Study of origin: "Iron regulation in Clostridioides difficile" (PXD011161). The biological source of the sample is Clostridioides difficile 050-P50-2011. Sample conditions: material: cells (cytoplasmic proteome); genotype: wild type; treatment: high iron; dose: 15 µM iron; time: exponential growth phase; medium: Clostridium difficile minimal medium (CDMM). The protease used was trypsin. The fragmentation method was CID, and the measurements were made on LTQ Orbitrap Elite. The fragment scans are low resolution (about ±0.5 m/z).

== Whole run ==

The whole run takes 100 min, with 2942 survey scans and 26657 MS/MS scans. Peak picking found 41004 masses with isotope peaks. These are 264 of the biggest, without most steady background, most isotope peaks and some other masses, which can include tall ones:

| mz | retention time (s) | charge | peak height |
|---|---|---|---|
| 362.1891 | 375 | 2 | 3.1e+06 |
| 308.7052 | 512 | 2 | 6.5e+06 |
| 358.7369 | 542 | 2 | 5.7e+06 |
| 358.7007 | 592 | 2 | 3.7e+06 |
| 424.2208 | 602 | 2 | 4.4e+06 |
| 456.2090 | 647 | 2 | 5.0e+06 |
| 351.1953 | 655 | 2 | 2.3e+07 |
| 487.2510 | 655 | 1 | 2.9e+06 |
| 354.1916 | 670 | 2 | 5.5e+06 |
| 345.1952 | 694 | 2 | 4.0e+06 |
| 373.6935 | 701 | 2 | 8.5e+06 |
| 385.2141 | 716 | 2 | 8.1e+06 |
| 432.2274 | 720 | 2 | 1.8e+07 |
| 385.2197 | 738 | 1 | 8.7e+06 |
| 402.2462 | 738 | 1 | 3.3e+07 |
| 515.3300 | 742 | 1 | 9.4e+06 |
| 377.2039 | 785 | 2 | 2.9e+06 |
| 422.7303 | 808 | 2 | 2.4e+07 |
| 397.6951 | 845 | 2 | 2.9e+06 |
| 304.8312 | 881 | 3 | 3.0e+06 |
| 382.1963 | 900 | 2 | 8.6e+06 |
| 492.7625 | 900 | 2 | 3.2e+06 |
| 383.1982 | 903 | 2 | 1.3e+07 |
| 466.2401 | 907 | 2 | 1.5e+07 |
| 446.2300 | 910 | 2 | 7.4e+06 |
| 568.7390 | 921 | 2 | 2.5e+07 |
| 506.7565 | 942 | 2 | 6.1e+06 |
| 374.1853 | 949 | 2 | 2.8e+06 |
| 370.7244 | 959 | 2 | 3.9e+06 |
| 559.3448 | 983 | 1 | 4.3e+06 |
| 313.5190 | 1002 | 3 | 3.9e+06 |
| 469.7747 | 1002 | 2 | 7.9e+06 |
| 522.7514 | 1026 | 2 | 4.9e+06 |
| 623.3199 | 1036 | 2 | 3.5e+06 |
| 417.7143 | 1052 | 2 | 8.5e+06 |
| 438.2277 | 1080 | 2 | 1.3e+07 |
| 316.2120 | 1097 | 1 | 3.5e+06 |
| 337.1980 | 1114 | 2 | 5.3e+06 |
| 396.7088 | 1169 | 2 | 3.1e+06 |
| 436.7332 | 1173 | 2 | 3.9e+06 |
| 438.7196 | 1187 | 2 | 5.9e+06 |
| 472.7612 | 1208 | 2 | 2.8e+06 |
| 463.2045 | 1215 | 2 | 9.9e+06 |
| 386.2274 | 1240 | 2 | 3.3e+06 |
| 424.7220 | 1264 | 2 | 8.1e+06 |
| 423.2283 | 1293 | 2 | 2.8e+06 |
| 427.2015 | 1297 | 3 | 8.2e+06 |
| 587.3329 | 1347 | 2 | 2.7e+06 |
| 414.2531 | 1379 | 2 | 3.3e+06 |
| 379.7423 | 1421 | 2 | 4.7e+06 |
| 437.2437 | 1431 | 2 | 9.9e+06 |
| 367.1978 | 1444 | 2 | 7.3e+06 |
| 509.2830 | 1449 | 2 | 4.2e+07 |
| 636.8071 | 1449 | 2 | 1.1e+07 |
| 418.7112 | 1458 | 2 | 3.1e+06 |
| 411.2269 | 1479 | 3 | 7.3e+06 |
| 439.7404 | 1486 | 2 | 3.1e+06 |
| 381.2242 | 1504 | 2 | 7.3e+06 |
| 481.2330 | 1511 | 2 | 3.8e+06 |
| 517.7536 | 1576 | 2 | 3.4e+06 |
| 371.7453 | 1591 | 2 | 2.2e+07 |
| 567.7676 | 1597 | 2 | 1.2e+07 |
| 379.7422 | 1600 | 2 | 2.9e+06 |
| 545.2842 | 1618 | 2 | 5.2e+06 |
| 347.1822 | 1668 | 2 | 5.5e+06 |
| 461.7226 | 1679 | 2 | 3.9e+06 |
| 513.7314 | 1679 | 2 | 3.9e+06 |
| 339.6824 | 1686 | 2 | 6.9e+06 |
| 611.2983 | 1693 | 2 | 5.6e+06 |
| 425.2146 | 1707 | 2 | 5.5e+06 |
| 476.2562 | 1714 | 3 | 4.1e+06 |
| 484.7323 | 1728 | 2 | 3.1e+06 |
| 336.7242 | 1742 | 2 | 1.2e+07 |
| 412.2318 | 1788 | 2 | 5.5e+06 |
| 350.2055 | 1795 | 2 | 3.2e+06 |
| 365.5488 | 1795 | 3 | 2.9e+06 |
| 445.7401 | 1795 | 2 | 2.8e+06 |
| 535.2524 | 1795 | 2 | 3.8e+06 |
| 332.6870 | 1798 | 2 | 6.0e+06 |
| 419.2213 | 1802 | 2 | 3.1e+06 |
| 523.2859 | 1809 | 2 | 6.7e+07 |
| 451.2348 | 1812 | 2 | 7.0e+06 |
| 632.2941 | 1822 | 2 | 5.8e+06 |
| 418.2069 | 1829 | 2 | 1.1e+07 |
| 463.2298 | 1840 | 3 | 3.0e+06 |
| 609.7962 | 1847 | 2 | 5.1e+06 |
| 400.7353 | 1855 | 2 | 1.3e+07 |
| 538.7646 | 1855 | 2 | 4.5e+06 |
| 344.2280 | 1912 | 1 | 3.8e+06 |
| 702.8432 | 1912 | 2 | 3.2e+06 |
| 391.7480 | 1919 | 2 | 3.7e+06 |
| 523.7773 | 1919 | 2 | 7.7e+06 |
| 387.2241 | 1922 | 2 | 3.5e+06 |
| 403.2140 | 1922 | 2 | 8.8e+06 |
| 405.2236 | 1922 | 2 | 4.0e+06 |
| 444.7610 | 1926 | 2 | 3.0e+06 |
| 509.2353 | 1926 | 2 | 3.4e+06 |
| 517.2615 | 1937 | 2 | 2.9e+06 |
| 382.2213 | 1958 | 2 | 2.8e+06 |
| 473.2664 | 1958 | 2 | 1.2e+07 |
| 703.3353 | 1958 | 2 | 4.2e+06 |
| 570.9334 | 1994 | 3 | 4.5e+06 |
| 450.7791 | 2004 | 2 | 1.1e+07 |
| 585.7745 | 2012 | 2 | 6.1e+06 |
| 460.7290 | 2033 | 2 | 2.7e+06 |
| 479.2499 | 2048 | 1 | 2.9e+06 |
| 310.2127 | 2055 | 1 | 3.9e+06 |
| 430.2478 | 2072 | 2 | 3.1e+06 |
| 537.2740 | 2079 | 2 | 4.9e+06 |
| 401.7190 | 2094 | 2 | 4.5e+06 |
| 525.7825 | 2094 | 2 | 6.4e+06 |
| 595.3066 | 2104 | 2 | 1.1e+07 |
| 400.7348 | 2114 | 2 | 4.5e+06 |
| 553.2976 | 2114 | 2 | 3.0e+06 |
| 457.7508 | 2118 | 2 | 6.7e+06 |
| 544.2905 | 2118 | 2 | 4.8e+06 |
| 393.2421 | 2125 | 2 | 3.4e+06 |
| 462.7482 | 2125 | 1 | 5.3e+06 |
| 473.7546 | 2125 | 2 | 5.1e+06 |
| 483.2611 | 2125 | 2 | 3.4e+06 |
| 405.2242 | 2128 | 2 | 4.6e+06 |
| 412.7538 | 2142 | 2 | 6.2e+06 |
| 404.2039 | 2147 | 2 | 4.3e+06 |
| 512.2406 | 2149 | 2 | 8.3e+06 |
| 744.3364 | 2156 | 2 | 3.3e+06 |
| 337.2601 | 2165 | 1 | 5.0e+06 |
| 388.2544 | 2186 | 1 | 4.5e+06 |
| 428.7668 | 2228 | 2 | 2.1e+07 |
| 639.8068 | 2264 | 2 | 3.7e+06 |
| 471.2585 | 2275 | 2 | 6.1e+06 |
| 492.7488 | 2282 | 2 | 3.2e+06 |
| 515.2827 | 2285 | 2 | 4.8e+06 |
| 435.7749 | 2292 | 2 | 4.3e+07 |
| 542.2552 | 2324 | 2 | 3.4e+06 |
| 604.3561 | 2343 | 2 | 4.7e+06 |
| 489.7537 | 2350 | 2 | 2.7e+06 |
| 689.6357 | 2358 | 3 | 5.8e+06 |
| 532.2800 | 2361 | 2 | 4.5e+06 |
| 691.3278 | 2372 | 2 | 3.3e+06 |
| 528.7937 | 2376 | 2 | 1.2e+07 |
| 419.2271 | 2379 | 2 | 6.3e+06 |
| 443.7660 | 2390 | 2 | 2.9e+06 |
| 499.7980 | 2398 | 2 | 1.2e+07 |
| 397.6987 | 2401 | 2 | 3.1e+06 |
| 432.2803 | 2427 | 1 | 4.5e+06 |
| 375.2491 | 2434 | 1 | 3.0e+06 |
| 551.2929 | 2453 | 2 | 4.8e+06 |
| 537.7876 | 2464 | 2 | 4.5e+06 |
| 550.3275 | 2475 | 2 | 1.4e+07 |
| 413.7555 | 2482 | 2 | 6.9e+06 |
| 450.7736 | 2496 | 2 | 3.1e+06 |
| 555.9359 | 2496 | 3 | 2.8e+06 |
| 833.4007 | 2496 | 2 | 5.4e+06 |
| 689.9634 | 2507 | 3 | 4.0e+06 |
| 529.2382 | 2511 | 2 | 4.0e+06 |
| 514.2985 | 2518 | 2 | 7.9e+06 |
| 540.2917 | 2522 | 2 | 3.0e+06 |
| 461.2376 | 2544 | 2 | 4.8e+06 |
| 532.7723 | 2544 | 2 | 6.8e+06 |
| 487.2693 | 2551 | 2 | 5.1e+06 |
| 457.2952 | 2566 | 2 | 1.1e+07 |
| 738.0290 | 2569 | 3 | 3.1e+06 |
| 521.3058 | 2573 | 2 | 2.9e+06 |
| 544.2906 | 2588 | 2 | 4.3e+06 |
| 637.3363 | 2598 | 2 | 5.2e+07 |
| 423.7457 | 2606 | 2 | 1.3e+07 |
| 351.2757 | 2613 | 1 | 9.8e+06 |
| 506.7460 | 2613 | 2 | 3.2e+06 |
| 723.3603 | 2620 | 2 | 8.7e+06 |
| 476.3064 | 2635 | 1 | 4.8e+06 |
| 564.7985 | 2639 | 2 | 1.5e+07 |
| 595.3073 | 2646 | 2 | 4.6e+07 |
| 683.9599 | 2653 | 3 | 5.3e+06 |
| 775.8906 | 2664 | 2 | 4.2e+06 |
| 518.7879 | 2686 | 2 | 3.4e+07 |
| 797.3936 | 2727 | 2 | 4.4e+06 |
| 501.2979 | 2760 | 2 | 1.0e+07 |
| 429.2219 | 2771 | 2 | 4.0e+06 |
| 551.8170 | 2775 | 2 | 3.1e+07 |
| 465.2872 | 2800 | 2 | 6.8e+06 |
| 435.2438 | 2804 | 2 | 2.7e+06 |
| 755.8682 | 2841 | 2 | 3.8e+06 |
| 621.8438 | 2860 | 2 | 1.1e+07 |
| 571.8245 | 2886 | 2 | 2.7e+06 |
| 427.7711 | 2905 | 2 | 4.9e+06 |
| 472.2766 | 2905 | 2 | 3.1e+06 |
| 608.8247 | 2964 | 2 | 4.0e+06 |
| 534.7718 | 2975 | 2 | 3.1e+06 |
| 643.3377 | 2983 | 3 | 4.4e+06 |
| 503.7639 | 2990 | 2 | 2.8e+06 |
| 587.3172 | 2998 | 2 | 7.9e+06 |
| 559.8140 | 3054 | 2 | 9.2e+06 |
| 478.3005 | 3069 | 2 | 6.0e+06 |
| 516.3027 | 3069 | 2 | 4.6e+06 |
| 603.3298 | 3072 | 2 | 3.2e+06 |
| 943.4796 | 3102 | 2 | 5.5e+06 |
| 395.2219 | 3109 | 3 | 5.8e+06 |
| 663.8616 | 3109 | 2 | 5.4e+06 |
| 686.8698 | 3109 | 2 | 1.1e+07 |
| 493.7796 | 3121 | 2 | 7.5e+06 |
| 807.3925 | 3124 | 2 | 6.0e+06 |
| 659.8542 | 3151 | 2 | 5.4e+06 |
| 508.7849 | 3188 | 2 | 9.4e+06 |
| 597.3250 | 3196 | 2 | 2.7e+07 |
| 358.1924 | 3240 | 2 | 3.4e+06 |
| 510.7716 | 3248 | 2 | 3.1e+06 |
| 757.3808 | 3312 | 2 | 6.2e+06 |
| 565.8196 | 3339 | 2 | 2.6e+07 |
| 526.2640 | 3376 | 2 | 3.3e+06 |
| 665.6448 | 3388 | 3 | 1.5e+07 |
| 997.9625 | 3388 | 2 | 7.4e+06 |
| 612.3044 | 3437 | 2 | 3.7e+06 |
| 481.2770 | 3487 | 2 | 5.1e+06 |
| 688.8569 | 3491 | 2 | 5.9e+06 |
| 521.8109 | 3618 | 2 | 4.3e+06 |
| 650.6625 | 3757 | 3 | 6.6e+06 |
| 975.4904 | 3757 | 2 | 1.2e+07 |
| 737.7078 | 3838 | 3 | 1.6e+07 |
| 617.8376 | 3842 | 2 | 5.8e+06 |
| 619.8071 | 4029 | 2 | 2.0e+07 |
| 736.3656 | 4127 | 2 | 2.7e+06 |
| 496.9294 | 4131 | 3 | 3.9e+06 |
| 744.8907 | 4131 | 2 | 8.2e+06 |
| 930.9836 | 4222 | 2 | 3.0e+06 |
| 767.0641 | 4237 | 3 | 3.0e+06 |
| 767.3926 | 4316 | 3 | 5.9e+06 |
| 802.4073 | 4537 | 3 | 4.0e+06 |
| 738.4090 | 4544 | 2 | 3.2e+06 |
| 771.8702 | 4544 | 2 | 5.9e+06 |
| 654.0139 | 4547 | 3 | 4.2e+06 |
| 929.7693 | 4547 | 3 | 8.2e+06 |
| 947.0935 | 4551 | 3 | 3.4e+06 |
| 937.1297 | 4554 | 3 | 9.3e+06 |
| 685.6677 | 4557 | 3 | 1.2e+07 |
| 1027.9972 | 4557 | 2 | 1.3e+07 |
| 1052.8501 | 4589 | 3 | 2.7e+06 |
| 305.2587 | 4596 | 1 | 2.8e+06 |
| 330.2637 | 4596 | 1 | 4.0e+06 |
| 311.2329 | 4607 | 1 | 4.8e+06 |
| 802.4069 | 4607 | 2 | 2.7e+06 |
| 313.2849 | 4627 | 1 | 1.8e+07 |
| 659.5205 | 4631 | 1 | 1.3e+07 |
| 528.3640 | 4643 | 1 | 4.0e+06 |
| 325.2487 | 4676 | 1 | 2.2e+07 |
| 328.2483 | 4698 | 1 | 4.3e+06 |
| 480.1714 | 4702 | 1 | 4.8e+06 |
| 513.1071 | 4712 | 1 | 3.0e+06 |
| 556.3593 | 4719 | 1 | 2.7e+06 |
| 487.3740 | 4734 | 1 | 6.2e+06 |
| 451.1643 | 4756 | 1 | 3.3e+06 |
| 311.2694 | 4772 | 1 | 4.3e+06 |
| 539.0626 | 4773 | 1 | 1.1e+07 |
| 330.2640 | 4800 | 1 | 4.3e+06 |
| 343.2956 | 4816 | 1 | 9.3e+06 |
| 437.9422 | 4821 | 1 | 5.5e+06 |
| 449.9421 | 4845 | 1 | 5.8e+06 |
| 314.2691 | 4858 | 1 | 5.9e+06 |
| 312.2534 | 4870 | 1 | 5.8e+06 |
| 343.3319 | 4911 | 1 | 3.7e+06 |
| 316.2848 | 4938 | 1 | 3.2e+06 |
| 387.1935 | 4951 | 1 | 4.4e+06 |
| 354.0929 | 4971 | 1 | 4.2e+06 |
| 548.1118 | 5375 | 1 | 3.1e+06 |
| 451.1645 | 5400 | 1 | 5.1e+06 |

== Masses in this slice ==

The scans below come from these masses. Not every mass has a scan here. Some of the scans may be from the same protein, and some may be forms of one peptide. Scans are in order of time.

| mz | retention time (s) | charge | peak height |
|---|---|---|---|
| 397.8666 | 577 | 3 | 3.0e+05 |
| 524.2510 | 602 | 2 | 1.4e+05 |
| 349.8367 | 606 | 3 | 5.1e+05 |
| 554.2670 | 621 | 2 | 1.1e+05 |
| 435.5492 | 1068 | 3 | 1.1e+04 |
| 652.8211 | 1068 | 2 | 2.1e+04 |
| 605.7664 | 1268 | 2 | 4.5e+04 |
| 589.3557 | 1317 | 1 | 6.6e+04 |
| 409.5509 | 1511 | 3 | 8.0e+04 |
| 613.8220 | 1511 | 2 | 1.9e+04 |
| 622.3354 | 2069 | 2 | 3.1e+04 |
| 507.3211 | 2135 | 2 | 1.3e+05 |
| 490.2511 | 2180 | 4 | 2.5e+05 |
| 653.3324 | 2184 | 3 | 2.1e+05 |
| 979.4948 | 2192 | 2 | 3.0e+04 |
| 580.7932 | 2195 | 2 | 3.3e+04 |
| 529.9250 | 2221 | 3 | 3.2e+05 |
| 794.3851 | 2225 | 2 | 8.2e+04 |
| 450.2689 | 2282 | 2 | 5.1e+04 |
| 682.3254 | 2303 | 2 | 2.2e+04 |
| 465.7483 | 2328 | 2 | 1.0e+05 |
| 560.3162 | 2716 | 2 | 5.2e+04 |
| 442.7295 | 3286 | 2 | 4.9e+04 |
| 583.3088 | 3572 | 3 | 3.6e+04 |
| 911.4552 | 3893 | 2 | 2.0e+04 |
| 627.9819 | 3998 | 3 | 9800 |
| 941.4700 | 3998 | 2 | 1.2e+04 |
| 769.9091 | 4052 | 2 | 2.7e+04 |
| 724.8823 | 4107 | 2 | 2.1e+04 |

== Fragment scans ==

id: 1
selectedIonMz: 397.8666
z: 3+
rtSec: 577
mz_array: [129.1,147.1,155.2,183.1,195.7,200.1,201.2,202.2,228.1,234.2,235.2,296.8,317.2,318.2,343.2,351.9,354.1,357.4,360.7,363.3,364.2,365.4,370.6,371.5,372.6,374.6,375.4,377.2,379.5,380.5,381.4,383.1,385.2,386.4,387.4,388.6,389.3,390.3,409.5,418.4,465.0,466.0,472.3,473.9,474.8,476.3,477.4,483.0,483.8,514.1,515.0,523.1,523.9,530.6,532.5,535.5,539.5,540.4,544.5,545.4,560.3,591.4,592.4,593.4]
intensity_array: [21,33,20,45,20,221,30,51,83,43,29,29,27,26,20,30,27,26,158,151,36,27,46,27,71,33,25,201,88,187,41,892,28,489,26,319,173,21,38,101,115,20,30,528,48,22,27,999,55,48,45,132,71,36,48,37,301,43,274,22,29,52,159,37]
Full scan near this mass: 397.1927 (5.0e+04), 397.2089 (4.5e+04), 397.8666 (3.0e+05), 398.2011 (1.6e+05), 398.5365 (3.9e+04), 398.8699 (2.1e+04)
Sequence: NLEDKSDKDK (very high)
Protein: ATP-dependent zinc metalloprotease FtsH (ftsH_3, A0A160X5H7)
Annotation: y1 (147.1) | y5 (592.4) | y6^2 (360.7) | y7^2 (418.4) | y8^2 (483.0) | y9^2 (539.5) | b2 (228.1) | b4 (472.3) | b9^2 (523.1) | a2 (200.1) | y5 M+1 (593.4)

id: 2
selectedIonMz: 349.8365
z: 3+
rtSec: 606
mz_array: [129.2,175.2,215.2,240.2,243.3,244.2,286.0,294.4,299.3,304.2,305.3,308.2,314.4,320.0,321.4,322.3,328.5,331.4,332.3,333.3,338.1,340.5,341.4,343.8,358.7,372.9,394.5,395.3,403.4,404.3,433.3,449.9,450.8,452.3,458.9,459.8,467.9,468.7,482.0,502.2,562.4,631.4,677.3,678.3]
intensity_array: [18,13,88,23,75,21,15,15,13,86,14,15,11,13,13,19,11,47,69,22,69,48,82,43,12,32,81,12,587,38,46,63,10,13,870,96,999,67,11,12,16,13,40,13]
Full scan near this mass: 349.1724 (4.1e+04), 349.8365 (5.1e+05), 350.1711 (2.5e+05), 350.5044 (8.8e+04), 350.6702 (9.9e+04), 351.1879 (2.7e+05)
Sequence: LEKDEEER (very high)
Protein: ATP-dependent zinc metalloprotease FtsH (ftsH_3, A0A160X5H7)
Annotation: y2 (304.2) | y3 (433.3) | y5 (677.3) | y6^2 (403.4) | y7^2 (467.9) | b2 (243.3) | b6^2 (372.9) | y6-H2O^2 (394.5) | y7-H2O^2 (458.9) | a2 (215.2) | y5 M+1 (678.3)

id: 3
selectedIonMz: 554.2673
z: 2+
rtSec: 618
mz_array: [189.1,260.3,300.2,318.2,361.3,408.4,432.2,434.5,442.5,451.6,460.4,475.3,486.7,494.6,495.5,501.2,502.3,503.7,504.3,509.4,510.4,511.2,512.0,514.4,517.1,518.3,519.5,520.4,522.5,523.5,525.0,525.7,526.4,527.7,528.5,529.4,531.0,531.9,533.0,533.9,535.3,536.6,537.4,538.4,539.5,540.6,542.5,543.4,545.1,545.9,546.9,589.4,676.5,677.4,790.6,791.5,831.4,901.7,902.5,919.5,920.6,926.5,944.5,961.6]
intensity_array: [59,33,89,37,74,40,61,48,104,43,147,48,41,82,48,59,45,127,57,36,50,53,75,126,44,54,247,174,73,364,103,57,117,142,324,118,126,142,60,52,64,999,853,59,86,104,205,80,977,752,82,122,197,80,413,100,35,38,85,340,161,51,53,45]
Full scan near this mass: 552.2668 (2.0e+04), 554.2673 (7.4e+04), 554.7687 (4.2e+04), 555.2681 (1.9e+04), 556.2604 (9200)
Sequence: TSENSNNTIK (very high)
Protein: ABC-type transport system, iron-family extracellular substrate-binding protein (CD630_16500, Q186K4)
Annotation: y2 (260.3) | y3 (361.3) | y4 (475.3) | y5 (589.4) | y6 (676.5) | y7 (790.6) | y8 (919.5) | y8^2 (460.4) | b2 (189.1) | b3 (318.2) | b4 (432.2) | b9 (961.6) | y8-NH3 (902.5) | b3-H2O (300.2) | b5-H2O (501.2) | b8-NH3 (831.4) | b9-NH3 (944.5) | precursor-H2O^2 (545.1) | y6 M+1 (677.4) | y7 M+1 (791.5) | y8 M+1 (920.6)

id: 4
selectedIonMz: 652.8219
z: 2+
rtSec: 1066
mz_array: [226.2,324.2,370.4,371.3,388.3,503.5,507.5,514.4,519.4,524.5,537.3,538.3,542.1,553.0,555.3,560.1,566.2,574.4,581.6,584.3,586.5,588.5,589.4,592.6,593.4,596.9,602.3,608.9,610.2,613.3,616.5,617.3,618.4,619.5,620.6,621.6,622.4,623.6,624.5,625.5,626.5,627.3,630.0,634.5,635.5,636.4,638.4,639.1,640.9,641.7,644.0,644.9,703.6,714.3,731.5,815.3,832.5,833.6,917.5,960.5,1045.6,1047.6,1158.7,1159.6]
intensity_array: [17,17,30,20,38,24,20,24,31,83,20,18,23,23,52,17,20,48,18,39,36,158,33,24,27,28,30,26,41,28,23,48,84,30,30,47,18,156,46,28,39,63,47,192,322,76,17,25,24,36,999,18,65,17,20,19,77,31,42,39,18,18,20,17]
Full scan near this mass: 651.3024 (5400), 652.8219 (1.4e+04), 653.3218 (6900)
Sequence: EGASKEEADQIK (very high)
Protein: Large ribosomal subunit protein bL12 (rplL, Q18CE7)
Annotation: y3 (388.3) | y4 (503.5) | y5 (574.4) | y7 (832.5) | y8 (960.5) | y9^2 (524.5) | y11^2 (588.5) | b6 (602.3) | b9 (917.5) | y3-H2O (370.4) | b6-H2O (584.3) | precursor-H2O^2 (644.0) | y7 M+1 (833.6)

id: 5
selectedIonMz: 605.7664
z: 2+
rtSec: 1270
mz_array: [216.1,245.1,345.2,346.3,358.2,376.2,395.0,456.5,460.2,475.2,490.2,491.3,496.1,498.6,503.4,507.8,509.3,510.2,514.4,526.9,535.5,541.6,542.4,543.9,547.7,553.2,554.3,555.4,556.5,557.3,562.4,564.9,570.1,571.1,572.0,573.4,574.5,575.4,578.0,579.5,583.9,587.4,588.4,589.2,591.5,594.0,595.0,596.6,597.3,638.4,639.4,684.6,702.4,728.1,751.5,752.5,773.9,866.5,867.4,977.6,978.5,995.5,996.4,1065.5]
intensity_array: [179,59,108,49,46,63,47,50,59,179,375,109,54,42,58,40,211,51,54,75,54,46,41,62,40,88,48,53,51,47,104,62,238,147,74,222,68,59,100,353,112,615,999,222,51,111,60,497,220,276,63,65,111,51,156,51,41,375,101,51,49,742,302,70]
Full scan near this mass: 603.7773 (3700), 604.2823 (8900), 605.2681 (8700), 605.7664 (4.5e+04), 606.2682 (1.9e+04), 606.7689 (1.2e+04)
Sequence: SQEDLENM(+15.99)TK (very high)
Protein: Transporter substrate-binding domain-containing protein (KRQ00_001547, A0A9P3YNK4)
Annotation: y4 (509.3) | y5 (638.4) | y6 (751.5) | y6^2 (376.2) | y7 (866.5) | y8 (995.5) | y9^2 (562.4) | b2 (216.1) | b3 (345.2) | b4 (460.2) | b5 (573.4) | b6 (702.4) | y8-H2O (977.6) | b5-H2O (555.4) | precursor-H2O^2 (596.6) | y4 M+1 (510.2) | b5 M+1 (574.5) | y5 M+1 (639.4) | y6 M+1 (752.5) | y7 M+1 (867.4) | y8 M+1 (996.4)

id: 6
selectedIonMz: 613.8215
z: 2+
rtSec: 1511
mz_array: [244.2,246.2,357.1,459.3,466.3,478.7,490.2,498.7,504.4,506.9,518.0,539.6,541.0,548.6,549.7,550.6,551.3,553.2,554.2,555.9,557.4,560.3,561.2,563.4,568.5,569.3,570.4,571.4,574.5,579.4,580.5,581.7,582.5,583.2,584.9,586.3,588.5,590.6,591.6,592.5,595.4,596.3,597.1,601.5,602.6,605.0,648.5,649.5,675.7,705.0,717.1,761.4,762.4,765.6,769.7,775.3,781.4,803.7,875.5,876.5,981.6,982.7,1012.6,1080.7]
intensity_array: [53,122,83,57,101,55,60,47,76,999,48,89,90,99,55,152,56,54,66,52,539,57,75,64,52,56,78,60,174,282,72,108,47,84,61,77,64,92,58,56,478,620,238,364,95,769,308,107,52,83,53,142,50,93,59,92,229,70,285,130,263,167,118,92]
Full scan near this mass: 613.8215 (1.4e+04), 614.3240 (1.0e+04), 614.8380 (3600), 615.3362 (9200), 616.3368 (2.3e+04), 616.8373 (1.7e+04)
Sequence: ITHNLGETDVK (very high)
Protein: ABC-type transport system, iron-family extracellular substrate-binding protein (CD630_16500, Q186K4)
Annotation: y2 (246.2) | y6 (648.5) | y7 (761.4) | y8 (875.5) | y9 (1012.6) | y9^2 (506.9) | y10^2 (557.4) | b4 (466.3) | b5 (579.4) | b7 (765.6) | b9 (981.6) | b10 (1080.7) | b10^2 (541.0) | precursor-H2O^2 (605.0) | b5 M+1 (580.5) | y6 M+1 (649.5) | y7 M+1 (762.4) | y8 M+1 (876.5) | b9 M+1 (982.7)

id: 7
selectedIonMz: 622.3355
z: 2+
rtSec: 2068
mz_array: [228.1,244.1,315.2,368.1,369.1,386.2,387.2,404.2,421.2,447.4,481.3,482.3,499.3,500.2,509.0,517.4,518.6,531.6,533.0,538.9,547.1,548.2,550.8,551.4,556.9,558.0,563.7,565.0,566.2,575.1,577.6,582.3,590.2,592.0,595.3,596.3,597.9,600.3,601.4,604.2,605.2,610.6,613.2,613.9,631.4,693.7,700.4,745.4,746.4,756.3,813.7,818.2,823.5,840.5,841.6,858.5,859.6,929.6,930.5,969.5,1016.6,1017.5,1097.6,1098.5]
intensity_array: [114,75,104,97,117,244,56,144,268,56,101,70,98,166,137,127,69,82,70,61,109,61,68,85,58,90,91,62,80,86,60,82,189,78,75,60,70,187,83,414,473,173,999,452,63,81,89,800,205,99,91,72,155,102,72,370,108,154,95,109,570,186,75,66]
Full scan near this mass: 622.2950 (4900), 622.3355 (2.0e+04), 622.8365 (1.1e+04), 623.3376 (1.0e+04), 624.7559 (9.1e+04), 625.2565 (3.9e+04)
Sequence: LNSAINNIEQK (very high)
Protein: Transporter substrate-binding domain-containing protein (KRQ00_001547, A0A9P3YNK4)
Annotation: y3 (404.2) | y4 (517.4) | y5 (631.4) | y6 (745.4) | y7 (858.5) | y8 (929.6) | y9 (1016.6) | y9^2 (509.0) | b2 (228.1) | b3 (315.2) | b4 (386.2) | b5 (499.3) | b8 (840.5) | b9 (969.5) | b10 (1097.6) | y10-H2O^2 (556.9) | b4-H2O (368.1) | b4-NH3 (369.1) | b5-H2O (481.3) | b6-H2O (595.3) | b8-NH3 (823.5) | y6 M+1 (746.4) | y7 M+1 (859.6) | y8 M+1 (930.5) | y9 M+1 (1017.5)

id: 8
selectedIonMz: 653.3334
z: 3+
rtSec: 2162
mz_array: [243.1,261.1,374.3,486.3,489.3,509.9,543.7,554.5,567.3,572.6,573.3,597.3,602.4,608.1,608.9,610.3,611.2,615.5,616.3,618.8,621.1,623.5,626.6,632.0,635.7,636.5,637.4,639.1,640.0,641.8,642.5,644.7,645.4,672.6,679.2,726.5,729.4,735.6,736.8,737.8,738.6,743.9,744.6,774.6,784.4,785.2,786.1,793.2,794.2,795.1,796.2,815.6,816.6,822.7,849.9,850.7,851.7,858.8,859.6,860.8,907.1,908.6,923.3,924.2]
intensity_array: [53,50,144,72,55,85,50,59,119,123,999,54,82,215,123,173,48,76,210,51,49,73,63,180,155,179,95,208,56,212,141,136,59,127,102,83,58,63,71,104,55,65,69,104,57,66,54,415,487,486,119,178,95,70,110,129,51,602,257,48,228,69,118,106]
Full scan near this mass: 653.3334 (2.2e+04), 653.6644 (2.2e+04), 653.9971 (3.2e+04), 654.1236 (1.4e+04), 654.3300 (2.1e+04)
Sequence: LEKDEEERNNVIDINK (very high)
Protein: ATP-dependent zinc metalloprotease FtsH (ftsH_3, A0A160X5H7)
Annotation: y2 (261.1) | y3 (374.3) | y4 (489.3) | y5 (602.4) | y7 (815.6) | y10^2 (608.1) | y11^2 (672.6) | y12^2 (736.8) | y13^2 (794.2) | y14^2 (858.8) | y15^2 (923.3) | b4 (486.3) | b5 (615.5) | b11^2 (679.2) | b12^2 (735.6) | b13^2 (793.2) | b5-H2O (597.3) | b9^2 or y14^3 (572.6) | b12-H2O^2 or b6-H2O (726.5) | y7 M+1 (816.6)

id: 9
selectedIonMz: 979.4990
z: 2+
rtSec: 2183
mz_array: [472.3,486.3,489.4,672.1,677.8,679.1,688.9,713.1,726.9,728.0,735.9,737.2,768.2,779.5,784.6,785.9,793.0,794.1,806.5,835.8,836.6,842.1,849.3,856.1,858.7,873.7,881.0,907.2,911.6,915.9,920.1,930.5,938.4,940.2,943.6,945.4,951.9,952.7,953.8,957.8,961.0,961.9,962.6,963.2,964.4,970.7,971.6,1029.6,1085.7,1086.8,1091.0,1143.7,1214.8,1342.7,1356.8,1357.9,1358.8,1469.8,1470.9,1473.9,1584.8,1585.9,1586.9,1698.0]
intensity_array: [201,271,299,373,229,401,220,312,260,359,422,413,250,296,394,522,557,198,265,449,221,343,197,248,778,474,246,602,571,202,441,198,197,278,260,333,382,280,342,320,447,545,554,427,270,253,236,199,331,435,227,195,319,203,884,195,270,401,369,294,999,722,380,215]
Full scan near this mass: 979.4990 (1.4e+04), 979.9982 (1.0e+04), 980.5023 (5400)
The same neutral mass as scan 8, in a different charge state and at about the same time. Recurring here: scan 8's b4, b11^2, b13^2, y4, y12^2 and y14^2.
Sequence: LEKDEEERNNVIDINK (very high)
Protein: ATP-dependent zinc metalloprotease FtsH (ftsH_3, A0A160X5H7)
Annotation: y4 (489.4) | y9 (1085.7) | y10 (1214.8) | y12^2 (737.2) | y14^2 (858.7) | b4 (486.3) | b7 (873.7) | b8 (1029.6) | b9 (1143.7) | b11 (1356.8) | b11^2 (679.1) | b12 (1469.8) | b13 (1584.8) | b13^2 (793.0) | b14 (1698.0) | y4-NH3 (472.3) | precursor-H2O^2 (970.7) | b11 M+1 (1357.9) | b12 M+1 (1470.9) | b13 M+1 (1585.9)

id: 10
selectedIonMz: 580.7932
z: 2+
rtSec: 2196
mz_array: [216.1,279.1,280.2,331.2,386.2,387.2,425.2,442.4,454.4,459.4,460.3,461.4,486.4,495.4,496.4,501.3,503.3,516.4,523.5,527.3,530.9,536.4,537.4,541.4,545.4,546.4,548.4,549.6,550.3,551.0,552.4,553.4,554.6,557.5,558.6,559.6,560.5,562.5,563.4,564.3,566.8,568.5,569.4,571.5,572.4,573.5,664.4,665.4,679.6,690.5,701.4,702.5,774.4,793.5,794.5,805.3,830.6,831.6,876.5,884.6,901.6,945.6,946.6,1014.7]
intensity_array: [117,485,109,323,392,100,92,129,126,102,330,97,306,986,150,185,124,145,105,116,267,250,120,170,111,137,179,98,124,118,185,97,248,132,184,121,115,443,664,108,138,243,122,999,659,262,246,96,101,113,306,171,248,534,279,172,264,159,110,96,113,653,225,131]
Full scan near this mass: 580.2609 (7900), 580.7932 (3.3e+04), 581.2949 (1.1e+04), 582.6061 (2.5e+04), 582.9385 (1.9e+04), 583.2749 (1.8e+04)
Sequence: TNDEQLEALK (very high)
Protein: Transporter substrate-binding domain-containing protein (KRQ00_001547, A0A9P3YNK4)
Annotation: y5 (573.5) | y7 (830.6) | y8 (945.6) | b2 (216.1) | b3 (331.2) | b8 (901.6) | b9 (1014.7) | b4 or y4 (460.3) | y6 or b6 (701.4) | precursor-H2O^2 (571.5) | y7 M+1 (831.6) | y8 M+1 (946.6)

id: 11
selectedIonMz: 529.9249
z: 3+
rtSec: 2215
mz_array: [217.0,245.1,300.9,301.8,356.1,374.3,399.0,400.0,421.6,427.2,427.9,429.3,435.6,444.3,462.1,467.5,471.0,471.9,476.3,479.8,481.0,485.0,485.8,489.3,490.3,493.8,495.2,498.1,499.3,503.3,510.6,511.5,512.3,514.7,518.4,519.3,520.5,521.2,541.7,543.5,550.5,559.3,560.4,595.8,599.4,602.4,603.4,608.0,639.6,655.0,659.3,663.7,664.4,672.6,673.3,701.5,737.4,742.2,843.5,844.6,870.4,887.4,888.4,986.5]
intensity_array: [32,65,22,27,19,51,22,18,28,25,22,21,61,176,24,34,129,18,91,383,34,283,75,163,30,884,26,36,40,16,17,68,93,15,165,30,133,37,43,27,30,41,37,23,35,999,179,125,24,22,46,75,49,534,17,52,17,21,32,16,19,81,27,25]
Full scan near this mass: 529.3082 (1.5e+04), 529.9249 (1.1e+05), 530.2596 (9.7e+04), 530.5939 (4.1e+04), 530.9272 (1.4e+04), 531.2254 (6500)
Against scan 8, the neutral mass is about 370.23 Da lighter. Shared peaks include scan 8's y4, y5 and y11^2. Moved by the same mass, divided by the ion's charge: that scan's b5 to 245.1 (b2 here), b11^2 to 493.8 (b8^2 here), b12^2 to 550.5 (b9^2 here).
Sequence: DEEERNNVIDINK (very high)
Protein: ATP-dependent zinc metalloprotease FtsH (ftsH_3, A0A160X5H7)
Annotation: y4 (489.3) | y5 (602.4) | y5^2 (301.8) | y6 (701.5) | y9^2 (543.5) | y11^2 (672.6) | b2 (245.1) | b5 (659.3) | b7 (887.4) | b7^2 (444.3) | b8 (986.5) | b8^2 (493.8) | b9^2 (550.5) | a2 (217.0) | y10^2 or b10^2 (608.0) | y4 M+1 (490.3) | y5 M+1 (603.4) | b7 M+1 (888.4)

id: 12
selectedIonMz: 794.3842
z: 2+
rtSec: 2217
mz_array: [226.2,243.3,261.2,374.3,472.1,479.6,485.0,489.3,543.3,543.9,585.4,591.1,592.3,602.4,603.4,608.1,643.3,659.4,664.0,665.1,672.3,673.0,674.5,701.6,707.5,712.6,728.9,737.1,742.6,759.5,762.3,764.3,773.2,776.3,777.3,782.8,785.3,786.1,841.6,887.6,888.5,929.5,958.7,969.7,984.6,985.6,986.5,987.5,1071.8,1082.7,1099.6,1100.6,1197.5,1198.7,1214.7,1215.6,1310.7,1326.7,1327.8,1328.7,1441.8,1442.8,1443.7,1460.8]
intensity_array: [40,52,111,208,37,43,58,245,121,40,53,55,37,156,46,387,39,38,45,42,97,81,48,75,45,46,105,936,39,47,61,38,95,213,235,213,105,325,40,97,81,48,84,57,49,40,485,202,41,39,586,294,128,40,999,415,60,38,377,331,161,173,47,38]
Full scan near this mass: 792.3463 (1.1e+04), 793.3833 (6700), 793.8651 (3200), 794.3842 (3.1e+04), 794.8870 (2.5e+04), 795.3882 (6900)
Same neutral mass as scan 11, at another charge and at about the same time. Recurring here: that scan's b5, b7, b8, y4, y5, y6 and y9^2.
Sequence: DEEERNNVIDINK (very high)
Protein: ATP-dependent zinc metalloprotease FtsH (ftsH_3, A0A160X5H7)
Annotation: y2 (261.2) | y4 (489.3) | y5 (602.4) | y6 (701.6) | y8 (929.5) | y9^2 (543.3) | y10 (1214.7) | y12^2 (737.1) | b5 (659.4) | b7 (887.6) | b8 (986.5) | b9 (1099.6) | b11 (1327.8) | b12 (1441.8) | y2-H2O (243.3) | y5-NH3 (585.4) | y11-NH3 (1326.7) | b10-NH3 (1197.5) | b11-NH3 (1310.7) | y3 or b3 (374.3) | y10^2 or b10^2 (608.1) | precursor-H2O^2 (785.3) | y5 M+1 (603.4) | b8 M+1 (987.5) | b9 M+1 (1100.6) | b10-NH3 M+1 (1198.7) | y10 M+1 (1215.6) | b11 M+1 (1328.7) | b12 M+1 (1442.8)

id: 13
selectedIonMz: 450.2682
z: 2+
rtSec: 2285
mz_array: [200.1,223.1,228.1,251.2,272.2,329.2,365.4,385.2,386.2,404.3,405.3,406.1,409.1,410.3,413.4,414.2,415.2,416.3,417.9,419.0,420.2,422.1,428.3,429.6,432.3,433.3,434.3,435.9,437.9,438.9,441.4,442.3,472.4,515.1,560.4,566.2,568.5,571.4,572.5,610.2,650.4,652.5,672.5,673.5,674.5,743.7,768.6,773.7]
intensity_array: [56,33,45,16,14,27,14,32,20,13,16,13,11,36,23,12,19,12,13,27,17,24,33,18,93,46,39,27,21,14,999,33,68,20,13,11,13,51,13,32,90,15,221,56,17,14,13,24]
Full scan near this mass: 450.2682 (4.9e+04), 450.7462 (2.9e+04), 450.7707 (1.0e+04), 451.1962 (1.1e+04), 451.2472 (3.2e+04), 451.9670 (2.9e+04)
Sequence: unidentified

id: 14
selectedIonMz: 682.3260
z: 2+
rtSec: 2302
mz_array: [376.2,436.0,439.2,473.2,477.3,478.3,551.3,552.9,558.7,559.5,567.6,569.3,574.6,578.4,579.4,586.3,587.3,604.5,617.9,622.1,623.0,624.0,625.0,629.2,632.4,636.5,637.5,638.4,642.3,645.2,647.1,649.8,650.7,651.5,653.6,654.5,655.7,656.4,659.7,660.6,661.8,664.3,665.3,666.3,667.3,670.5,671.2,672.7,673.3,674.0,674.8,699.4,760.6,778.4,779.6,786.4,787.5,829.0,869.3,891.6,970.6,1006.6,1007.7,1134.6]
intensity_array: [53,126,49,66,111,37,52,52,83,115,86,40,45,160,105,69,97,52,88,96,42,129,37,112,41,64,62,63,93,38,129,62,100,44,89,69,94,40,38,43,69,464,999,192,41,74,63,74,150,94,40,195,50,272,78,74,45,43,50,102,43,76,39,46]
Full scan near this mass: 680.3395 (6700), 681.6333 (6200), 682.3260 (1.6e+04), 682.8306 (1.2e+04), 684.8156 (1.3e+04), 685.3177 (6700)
Sequence: DNQDLLSTTSNR (very high)
Protein: Diguanylate kinase signaling protein (CD630_27540, Q183J0)
Annotation: y3 (376.2) | y4 (477.3) | y5 (578.4) | y6 (665.3) | y7 (778.4) | y8 (891.6) | y9 (1006.6) | y10 (1134.6) | b4 (473.2) | b5 (586.3) | b6 (699.4) | b7 (786.4) | b5-NH3 (569.3) | b9-H2O (970.6) | precursor-H2O^2 (673.3) | y4 M+1 (478.3) | y6 M+1 (666.3) | y7 M+1 (779.6) | b7 M+1 (787.5) | y9 M+1 (1007.7)

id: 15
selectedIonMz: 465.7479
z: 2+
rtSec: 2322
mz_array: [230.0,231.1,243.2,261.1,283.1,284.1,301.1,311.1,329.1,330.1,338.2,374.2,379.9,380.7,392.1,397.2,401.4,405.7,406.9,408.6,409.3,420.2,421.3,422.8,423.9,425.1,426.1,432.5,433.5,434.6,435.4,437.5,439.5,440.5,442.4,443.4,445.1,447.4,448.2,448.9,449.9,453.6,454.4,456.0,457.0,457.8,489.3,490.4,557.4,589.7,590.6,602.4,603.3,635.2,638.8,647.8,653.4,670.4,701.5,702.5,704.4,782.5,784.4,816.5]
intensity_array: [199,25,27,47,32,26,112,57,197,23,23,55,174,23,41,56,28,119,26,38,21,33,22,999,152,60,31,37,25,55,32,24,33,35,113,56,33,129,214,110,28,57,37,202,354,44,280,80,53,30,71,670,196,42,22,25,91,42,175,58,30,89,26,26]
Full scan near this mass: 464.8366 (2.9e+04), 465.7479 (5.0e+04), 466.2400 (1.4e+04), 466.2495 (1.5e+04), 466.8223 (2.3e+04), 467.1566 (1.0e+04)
Relative to scan 11, the neutral mass is about 657.27 Da lighter. The peaks in common include that scan's y4, y5 and y6. Shifted by that mass: that scan's b7 to 230.0 (b2 here), b8 to 329.1 (b3 here).
Sequence: NN(+0.98)VIDINK (high) / N(+0.98)NVIDINK (very low)
Protein: ATP-dependent zinc metalloprotease FtsH (ftsH_3, A0A160X5H7)
Annotation for the first candidate: y2 (261.1) | y3 (374.2) | y4 (489.3) | y5 (602.4) | y6 (701.5) | y7 (816.5) | b2 (230.0) | b3 (329.1) | b4 (442.4) | b5 (557.4) | b6 (670.4) | b7 (784.4) | y2-H2O (243.2) | b3-H2O (311.1) | b6-NH3 (653.4) | a3 (301.1) | precursor-H2O^2 (457.0) | y4 M+1 (490.4) | y5 M+1 (603.3) | y6 M+1 (702.5)

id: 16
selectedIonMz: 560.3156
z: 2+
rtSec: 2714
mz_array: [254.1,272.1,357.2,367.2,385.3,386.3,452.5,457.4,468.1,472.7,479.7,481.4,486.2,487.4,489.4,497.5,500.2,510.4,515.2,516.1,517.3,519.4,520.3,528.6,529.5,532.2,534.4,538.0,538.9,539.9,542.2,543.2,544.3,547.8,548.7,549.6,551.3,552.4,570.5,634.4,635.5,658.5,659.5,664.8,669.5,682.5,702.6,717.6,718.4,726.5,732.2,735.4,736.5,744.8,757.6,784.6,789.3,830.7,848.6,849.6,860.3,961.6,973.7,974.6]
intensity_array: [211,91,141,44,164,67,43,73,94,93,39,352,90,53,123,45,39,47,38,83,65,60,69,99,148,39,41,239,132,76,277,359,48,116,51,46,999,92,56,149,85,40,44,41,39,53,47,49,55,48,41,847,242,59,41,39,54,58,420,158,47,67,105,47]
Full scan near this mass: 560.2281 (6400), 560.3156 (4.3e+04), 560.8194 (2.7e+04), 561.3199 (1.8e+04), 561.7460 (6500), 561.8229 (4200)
Sequence: GTIITDTTGIK (very high)
Protein: Prephenate dehydrogenase (tyrC, A0AAX3GWK6)
Annotation: y5 (519.4) | y6 (634.4) | y7 (735.4) | y8 (848.6) | y9 (961.6) | y9^2 (481.4) | b3 (272.1) | b4 (385.3) | b5 (486.2) | b7 (702.6) | b10 (973.7) | y7-NH3 (718.4) | b3-H2O (254.1) | b4-H2O (367.2) | a4 (357.2) | precursor-H2O^2 (551.3) | y7 M+1 (736.5) | y8 M+1 (849.6) | b10 M+1 (974.6)

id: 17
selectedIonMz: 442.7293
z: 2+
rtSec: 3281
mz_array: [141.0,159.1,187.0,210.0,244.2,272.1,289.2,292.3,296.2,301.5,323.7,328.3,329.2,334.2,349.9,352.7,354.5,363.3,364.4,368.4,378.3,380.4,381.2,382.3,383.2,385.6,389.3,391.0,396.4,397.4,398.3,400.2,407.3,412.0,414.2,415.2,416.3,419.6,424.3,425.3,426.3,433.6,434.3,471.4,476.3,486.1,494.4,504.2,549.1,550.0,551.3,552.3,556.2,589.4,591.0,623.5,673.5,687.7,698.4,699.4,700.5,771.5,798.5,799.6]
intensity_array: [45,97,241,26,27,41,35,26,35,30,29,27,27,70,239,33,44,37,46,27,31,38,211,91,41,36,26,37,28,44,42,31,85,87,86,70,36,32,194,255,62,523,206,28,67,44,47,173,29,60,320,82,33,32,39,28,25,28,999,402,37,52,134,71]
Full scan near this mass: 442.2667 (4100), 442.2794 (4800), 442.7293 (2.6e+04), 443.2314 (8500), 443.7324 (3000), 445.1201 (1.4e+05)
Sequence: GEFGISFK (very high)
Protein: ABC-type transport system, oligopeptide-family permease (oppB, Q18A49)
Annotation: y3 (381.2) | y5 (551.3) | y6 (698.4) | y6^2 (349.9) | y7^2 (414.2) | b2 (187.0) | b3 (334.2) | b5 (504.2) | a2 (159.1) | precursor-H2O^2 (433.6) | y5 M+1 (552.3) | y6 M+1 (699.4)

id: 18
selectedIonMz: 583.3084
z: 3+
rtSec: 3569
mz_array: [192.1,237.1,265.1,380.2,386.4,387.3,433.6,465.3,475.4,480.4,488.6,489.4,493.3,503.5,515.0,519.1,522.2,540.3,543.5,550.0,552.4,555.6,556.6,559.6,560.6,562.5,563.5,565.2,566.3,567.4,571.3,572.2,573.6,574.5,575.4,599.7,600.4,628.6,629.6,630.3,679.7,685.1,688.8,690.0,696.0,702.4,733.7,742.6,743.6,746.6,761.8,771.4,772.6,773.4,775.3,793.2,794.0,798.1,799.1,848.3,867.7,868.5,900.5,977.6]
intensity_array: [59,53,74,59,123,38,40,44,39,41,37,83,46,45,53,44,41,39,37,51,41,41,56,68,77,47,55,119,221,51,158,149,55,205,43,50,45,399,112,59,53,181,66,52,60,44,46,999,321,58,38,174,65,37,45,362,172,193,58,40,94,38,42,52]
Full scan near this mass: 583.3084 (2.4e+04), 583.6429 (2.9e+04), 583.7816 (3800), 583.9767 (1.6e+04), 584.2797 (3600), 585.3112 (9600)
Sequence: YTDLGGLKEPDLEGIK (very high)
Protein: ABC-type transport system, iron-family extracellular substrate-binding protein (CD630_16500, Q186K4)
Annotation: y7 (771.4) | y7^2 (386.4) | y8 (900.5) | y9^2 (515.0) | y10^2 (571.3) | y12^2 (628.6) | y13^2 (685.1) | y14^2 (742.6) | y15^2 (793.2) | b2 (265.1) | b3 (380.2) | b4 (493.3) | b9 (977.6) | b9^2 (489.4) | b7-H2O (702.4) | a2 (237.1) | y7 M+1 (772.6)

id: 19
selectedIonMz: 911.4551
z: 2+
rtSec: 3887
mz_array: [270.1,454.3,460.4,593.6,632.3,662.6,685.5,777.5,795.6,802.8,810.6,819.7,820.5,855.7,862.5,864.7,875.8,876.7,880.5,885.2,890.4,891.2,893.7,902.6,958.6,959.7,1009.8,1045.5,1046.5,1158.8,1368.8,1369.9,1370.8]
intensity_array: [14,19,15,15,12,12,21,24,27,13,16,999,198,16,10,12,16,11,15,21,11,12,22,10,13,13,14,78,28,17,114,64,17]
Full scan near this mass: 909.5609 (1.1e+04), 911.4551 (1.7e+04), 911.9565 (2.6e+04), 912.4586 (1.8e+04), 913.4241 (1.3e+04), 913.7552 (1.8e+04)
Sequence: LAPGDPLISYYGDGVER (very high)
Protein: ABC-type transport system, oligopeptide-family permease (oppB, Q18A49)
Annotation: y4 (460.4) | y7 (795.6) | y9 (1045.5) | y12 (1368.8) | y15^2 (819.7) | y9 M+1 (1046.5) | y12 M+1 (1369.9)

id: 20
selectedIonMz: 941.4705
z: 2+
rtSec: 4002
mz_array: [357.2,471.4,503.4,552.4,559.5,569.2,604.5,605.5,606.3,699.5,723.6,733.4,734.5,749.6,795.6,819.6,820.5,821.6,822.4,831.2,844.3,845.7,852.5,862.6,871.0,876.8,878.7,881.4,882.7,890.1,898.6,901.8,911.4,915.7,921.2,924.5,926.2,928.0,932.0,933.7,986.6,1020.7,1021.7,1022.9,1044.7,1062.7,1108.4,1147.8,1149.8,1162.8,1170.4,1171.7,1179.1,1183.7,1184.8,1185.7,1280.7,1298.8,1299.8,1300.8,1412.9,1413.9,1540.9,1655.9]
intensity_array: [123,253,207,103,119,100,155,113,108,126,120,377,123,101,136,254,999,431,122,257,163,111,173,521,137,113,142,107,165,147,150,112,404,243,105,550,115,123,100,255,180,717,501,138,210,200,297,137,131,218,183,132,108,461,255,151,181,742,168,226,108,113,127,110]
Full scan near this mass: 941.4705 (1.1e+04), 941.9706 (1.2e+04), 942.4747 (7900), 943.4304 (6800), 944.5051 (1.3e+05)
Sequence: LIDELDYSLSETNIEK (very high)
Protein: Membrane protein (SAMEA1710456_01527, A0AAX3GYW6)
Annotation: y4 (503.4) | y5 (604.5) | y6 (733.4) | y7 (820.5) | y8 (933.7) | y9 (1020.7) | y10 (1183.7) | y11 (1298.8) | y13 (1540.9) | y14 (1655.9) | b4 (471.4) | b6 (699.5) | b7 (862.6) | b9 (1062.7) | b10 (1149.8) | y11-H2O (1280.7) | b9-H2O (1044.7) | y6 M+1 (734.5) | y7 M+1 (821.6) | y9 M+1 (1021.7) | y10 M+1 (1184.8) | y11 M+1 (1299.8)

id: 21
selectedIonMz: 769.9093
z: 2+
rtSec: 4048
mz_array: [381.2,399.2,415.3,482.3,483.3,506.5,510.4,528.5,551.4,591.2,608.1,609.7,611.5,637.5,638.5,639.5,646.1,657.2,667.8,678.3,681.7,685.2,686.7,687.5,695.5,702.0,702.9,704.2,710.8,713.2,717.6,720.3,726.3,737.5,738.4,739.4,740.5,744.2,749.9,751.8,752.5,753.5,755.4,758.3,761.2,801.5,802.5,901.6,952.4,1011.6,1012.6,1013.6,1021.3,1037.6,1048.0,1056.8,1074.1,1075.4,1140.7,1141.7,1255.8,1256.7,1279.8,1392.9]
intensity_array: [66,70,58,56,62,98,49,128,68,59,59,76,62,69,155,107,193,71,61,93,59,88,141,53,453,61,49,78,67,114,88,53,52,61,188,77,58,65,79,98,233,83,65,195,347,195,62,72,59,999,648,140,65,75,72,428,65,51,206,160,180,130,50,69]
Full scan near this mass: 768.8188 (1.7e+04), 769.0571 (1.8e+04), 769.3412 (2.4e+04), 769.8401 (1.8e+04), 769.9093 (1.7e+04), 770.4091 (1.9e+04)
Sequence: LGLDEPIYSQYIK (very high)
Protein: ABC-type transport system, oligopeptide-family permease (oppB, Q18A49)
Annotation: y4 (551.4) | y5 (638.5) | y6 (801.5) | y8 (1011.6) | y8^2 (506.5) | y9 (1140.7) | y10 (1255.8) | y11^2 (685.2) | b4 (399.2) | b5 (528.5) | b7 (738.4) | b8 (901.6) | b11 (1279.8) | b12 (1392.9) | b4-H2O (381.2) | b5-H2O (510.4) | precursor-H2O^2 (761.2) | b7 M+1 (739.4) | y6 M+1 (802.5) | y8 M+1 (1012.6) | y9 M+1 (1141.7) | y10 M+1 (1256.7)

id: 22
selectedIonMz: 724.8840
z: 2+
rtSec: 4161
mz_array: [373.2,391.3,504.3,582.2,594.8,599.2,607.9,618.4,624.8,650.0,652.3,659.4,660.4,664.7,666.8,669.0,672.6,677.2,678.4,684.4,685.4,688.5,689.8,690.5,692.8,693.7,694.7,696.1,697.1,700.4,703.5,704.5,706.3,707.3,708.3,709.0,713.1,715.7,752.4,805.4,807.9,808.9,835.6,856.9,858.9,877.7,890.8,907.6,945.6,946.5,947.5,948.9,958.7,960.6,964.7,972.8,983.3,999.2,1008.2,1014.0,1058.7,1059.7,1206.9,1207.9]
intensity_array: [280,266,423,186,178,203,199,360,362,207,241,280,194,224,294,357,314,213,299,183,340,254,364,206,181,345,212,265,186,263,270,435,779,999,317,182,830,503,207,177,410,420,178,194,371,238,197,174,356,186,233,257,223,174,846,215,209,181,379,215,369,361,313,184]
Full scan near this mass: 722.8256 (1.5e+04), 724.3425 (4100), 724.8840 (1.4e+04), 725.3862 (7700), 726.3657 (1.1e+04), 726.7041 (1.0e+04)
Sequence: IEELSM(+15.99)LLIEDK (high)
Protein: Membrane protein (SAMEA1710456_01527, A0AAX3GYW6)
Annotation: y3 (391.3) | y4 (504.3) | y7 (877.7) | y8 (964.7) | y10 (1206.9) | b8 (945.6) | b9 (1058.7) | precursor-H2O^2 (715.7) | b8 M+1 (946.5) | y10 M+1 (1207.9)

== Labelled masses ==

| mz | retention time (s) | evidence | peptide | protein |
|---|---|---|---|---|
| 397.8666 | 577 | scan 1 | NLEDKSDKDK | ATP-dependent zinc metalloprotease FtsH (A0A160X5H7) |
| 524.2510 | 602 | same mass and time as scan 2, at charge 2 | LEKDEEER | ATP-dependent zinc metalloprotease FtsH (A0A160X5H7) |
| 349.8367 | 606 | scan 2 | LEKDEEER | ATP-dependent zinc metalloprotease FtsH (A0A160X5H7) |
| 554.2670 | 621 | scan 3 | TSENSNNTIK | ABC-type transport system, iron-family extracellular substrate-binding protein (Q186K4) |
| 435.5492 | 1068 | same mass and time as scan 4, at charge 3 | EGASKEEADQIK | rplL |
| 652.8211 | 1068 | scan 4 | EGASKEEADQIK | rplL |
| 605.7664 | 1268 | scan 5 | SQEDLENM(+15.99)TK | Transporter substrate-binding domain-containing protein (A0A9P3YNK4) |
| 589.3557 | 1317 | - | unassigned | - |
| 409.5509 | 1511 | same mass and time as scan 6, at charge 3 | ITHNLGETDVK | ABC-type transport system, iron-family extracellular substrate-binding protein (Q186K4) |
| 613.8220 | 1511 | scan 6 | ITHNLGETDVK | ABC-type transport system, iron-family extracellular substrate-binding protein (Q186K4) |
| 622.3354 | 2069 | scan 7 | LNSAINNIEQK | Transporter substrate-binding domain-containing protein (A0A9P3YNK4) |
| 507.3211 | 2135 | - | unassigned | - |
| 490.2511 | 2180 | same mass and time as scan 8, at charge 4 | LEKDEEERNNVIDINK | ATP-dependent zinc metalloprotease FtsH (A0A160X5H7) |
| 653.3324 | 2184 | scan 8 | LEKDEEERNNVIDINK | ATP-dependent zinc metalloprotease FtsH (A0A160X5H7) |
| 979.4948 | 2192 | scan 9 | LEKDEEERNNVIDINK | ATP-dependent zinc metalloprotease FtsH (A0A160X5H7) |
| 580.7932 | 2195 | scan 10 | TNDEQLEALK | Transporter substrate-binding domain-containing protein (A0A9P3YNK4) |
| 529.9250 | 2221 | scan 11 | DEEERNNVIDINK | ATP-dependent zinc metalloprotease FtsH (A0A160X5H7) |
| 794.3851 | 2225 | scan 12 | DEEERNNVIDINK | ATP-dependent zinc metalloprotease FtsH (A0A160X5H7) |
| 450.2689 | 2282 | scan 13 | unassigned | - |
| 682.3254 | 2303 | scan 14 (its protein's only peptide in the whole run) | DNQDLLSTTSNR | Diguanylate kinase signaling protein (Q183J0) (rests on one peptide) |
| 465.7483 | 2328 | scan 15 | NN(+0.98)VIDINK (site uncertain) | ATP-dependent zinc metalloprotease FtsH (A0A160X5H7) |
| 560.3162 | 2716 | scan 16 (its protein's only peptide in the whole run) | GTIITDTTGIK | tyrC (rests on one peptide) |
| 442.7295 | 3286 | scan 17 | GEFGISFK | oppB |
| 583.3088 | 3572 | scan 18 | YTDLGGLKEPDLEGIK | ABC-type transport system, iron-family extracellular substrate-binding protein (Q186K4) |
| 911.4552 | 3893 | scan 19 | LAPGDPLISYYGDGVER | oppB |
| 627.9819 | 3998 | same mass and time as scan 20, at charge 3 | LIDELDYSLSETNIEK | Membrane protein (A0AAX3GYW6) |
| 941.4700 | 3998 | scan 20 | LIDELDYSLSETNIEK | Membrane protein (A0AAX3GYW6) |
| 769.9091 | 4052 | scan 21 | LGLDEPIYSQYIK | oppB |
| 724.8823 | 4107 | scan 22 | IEELSM(+15.99)LLIEDK | Membrane protein (A0AAX3GYW6) |

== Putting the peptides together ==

- Scans 1, 2, 8, 9, 11, 12 and 15: 5 peptides of ATP-dependent zinc metalloprotease FtsH (ftsH_3, A0A160X5H7). These scans cover residues 631-656 of its 656 residues.
- Scans 3, 6 and 18: 3 peptides of ABC-type transport system, iron-family extracellular substrate-binding protein (CD630_16500, Q186K4). These scans cover residues 32-52 and 98-113 of its 321 residues.
- Scans 5, 7 and 10: 3 peptides of Transporter substrate-binding domain-containing protein (KRQ00_001547, A0A9P3YNK4). These scans cover residues 188-197, 241-251 and 334-343 of its 837 residues.
- Scans 17, 19 and 21: 3 peptides of ABC-type transport system, oligopeptide-family permease (oppB, Q18A49). These scans cover residues 29-45, 58-70 and 78-85 of its 328 residues.
- Scans 20 and 22: 2 peptides of Membrane protein (SAMEA1710456_01527, A0AAX3GYW6). These scans cover residues 160-171 and 197-212 of its 289 residues.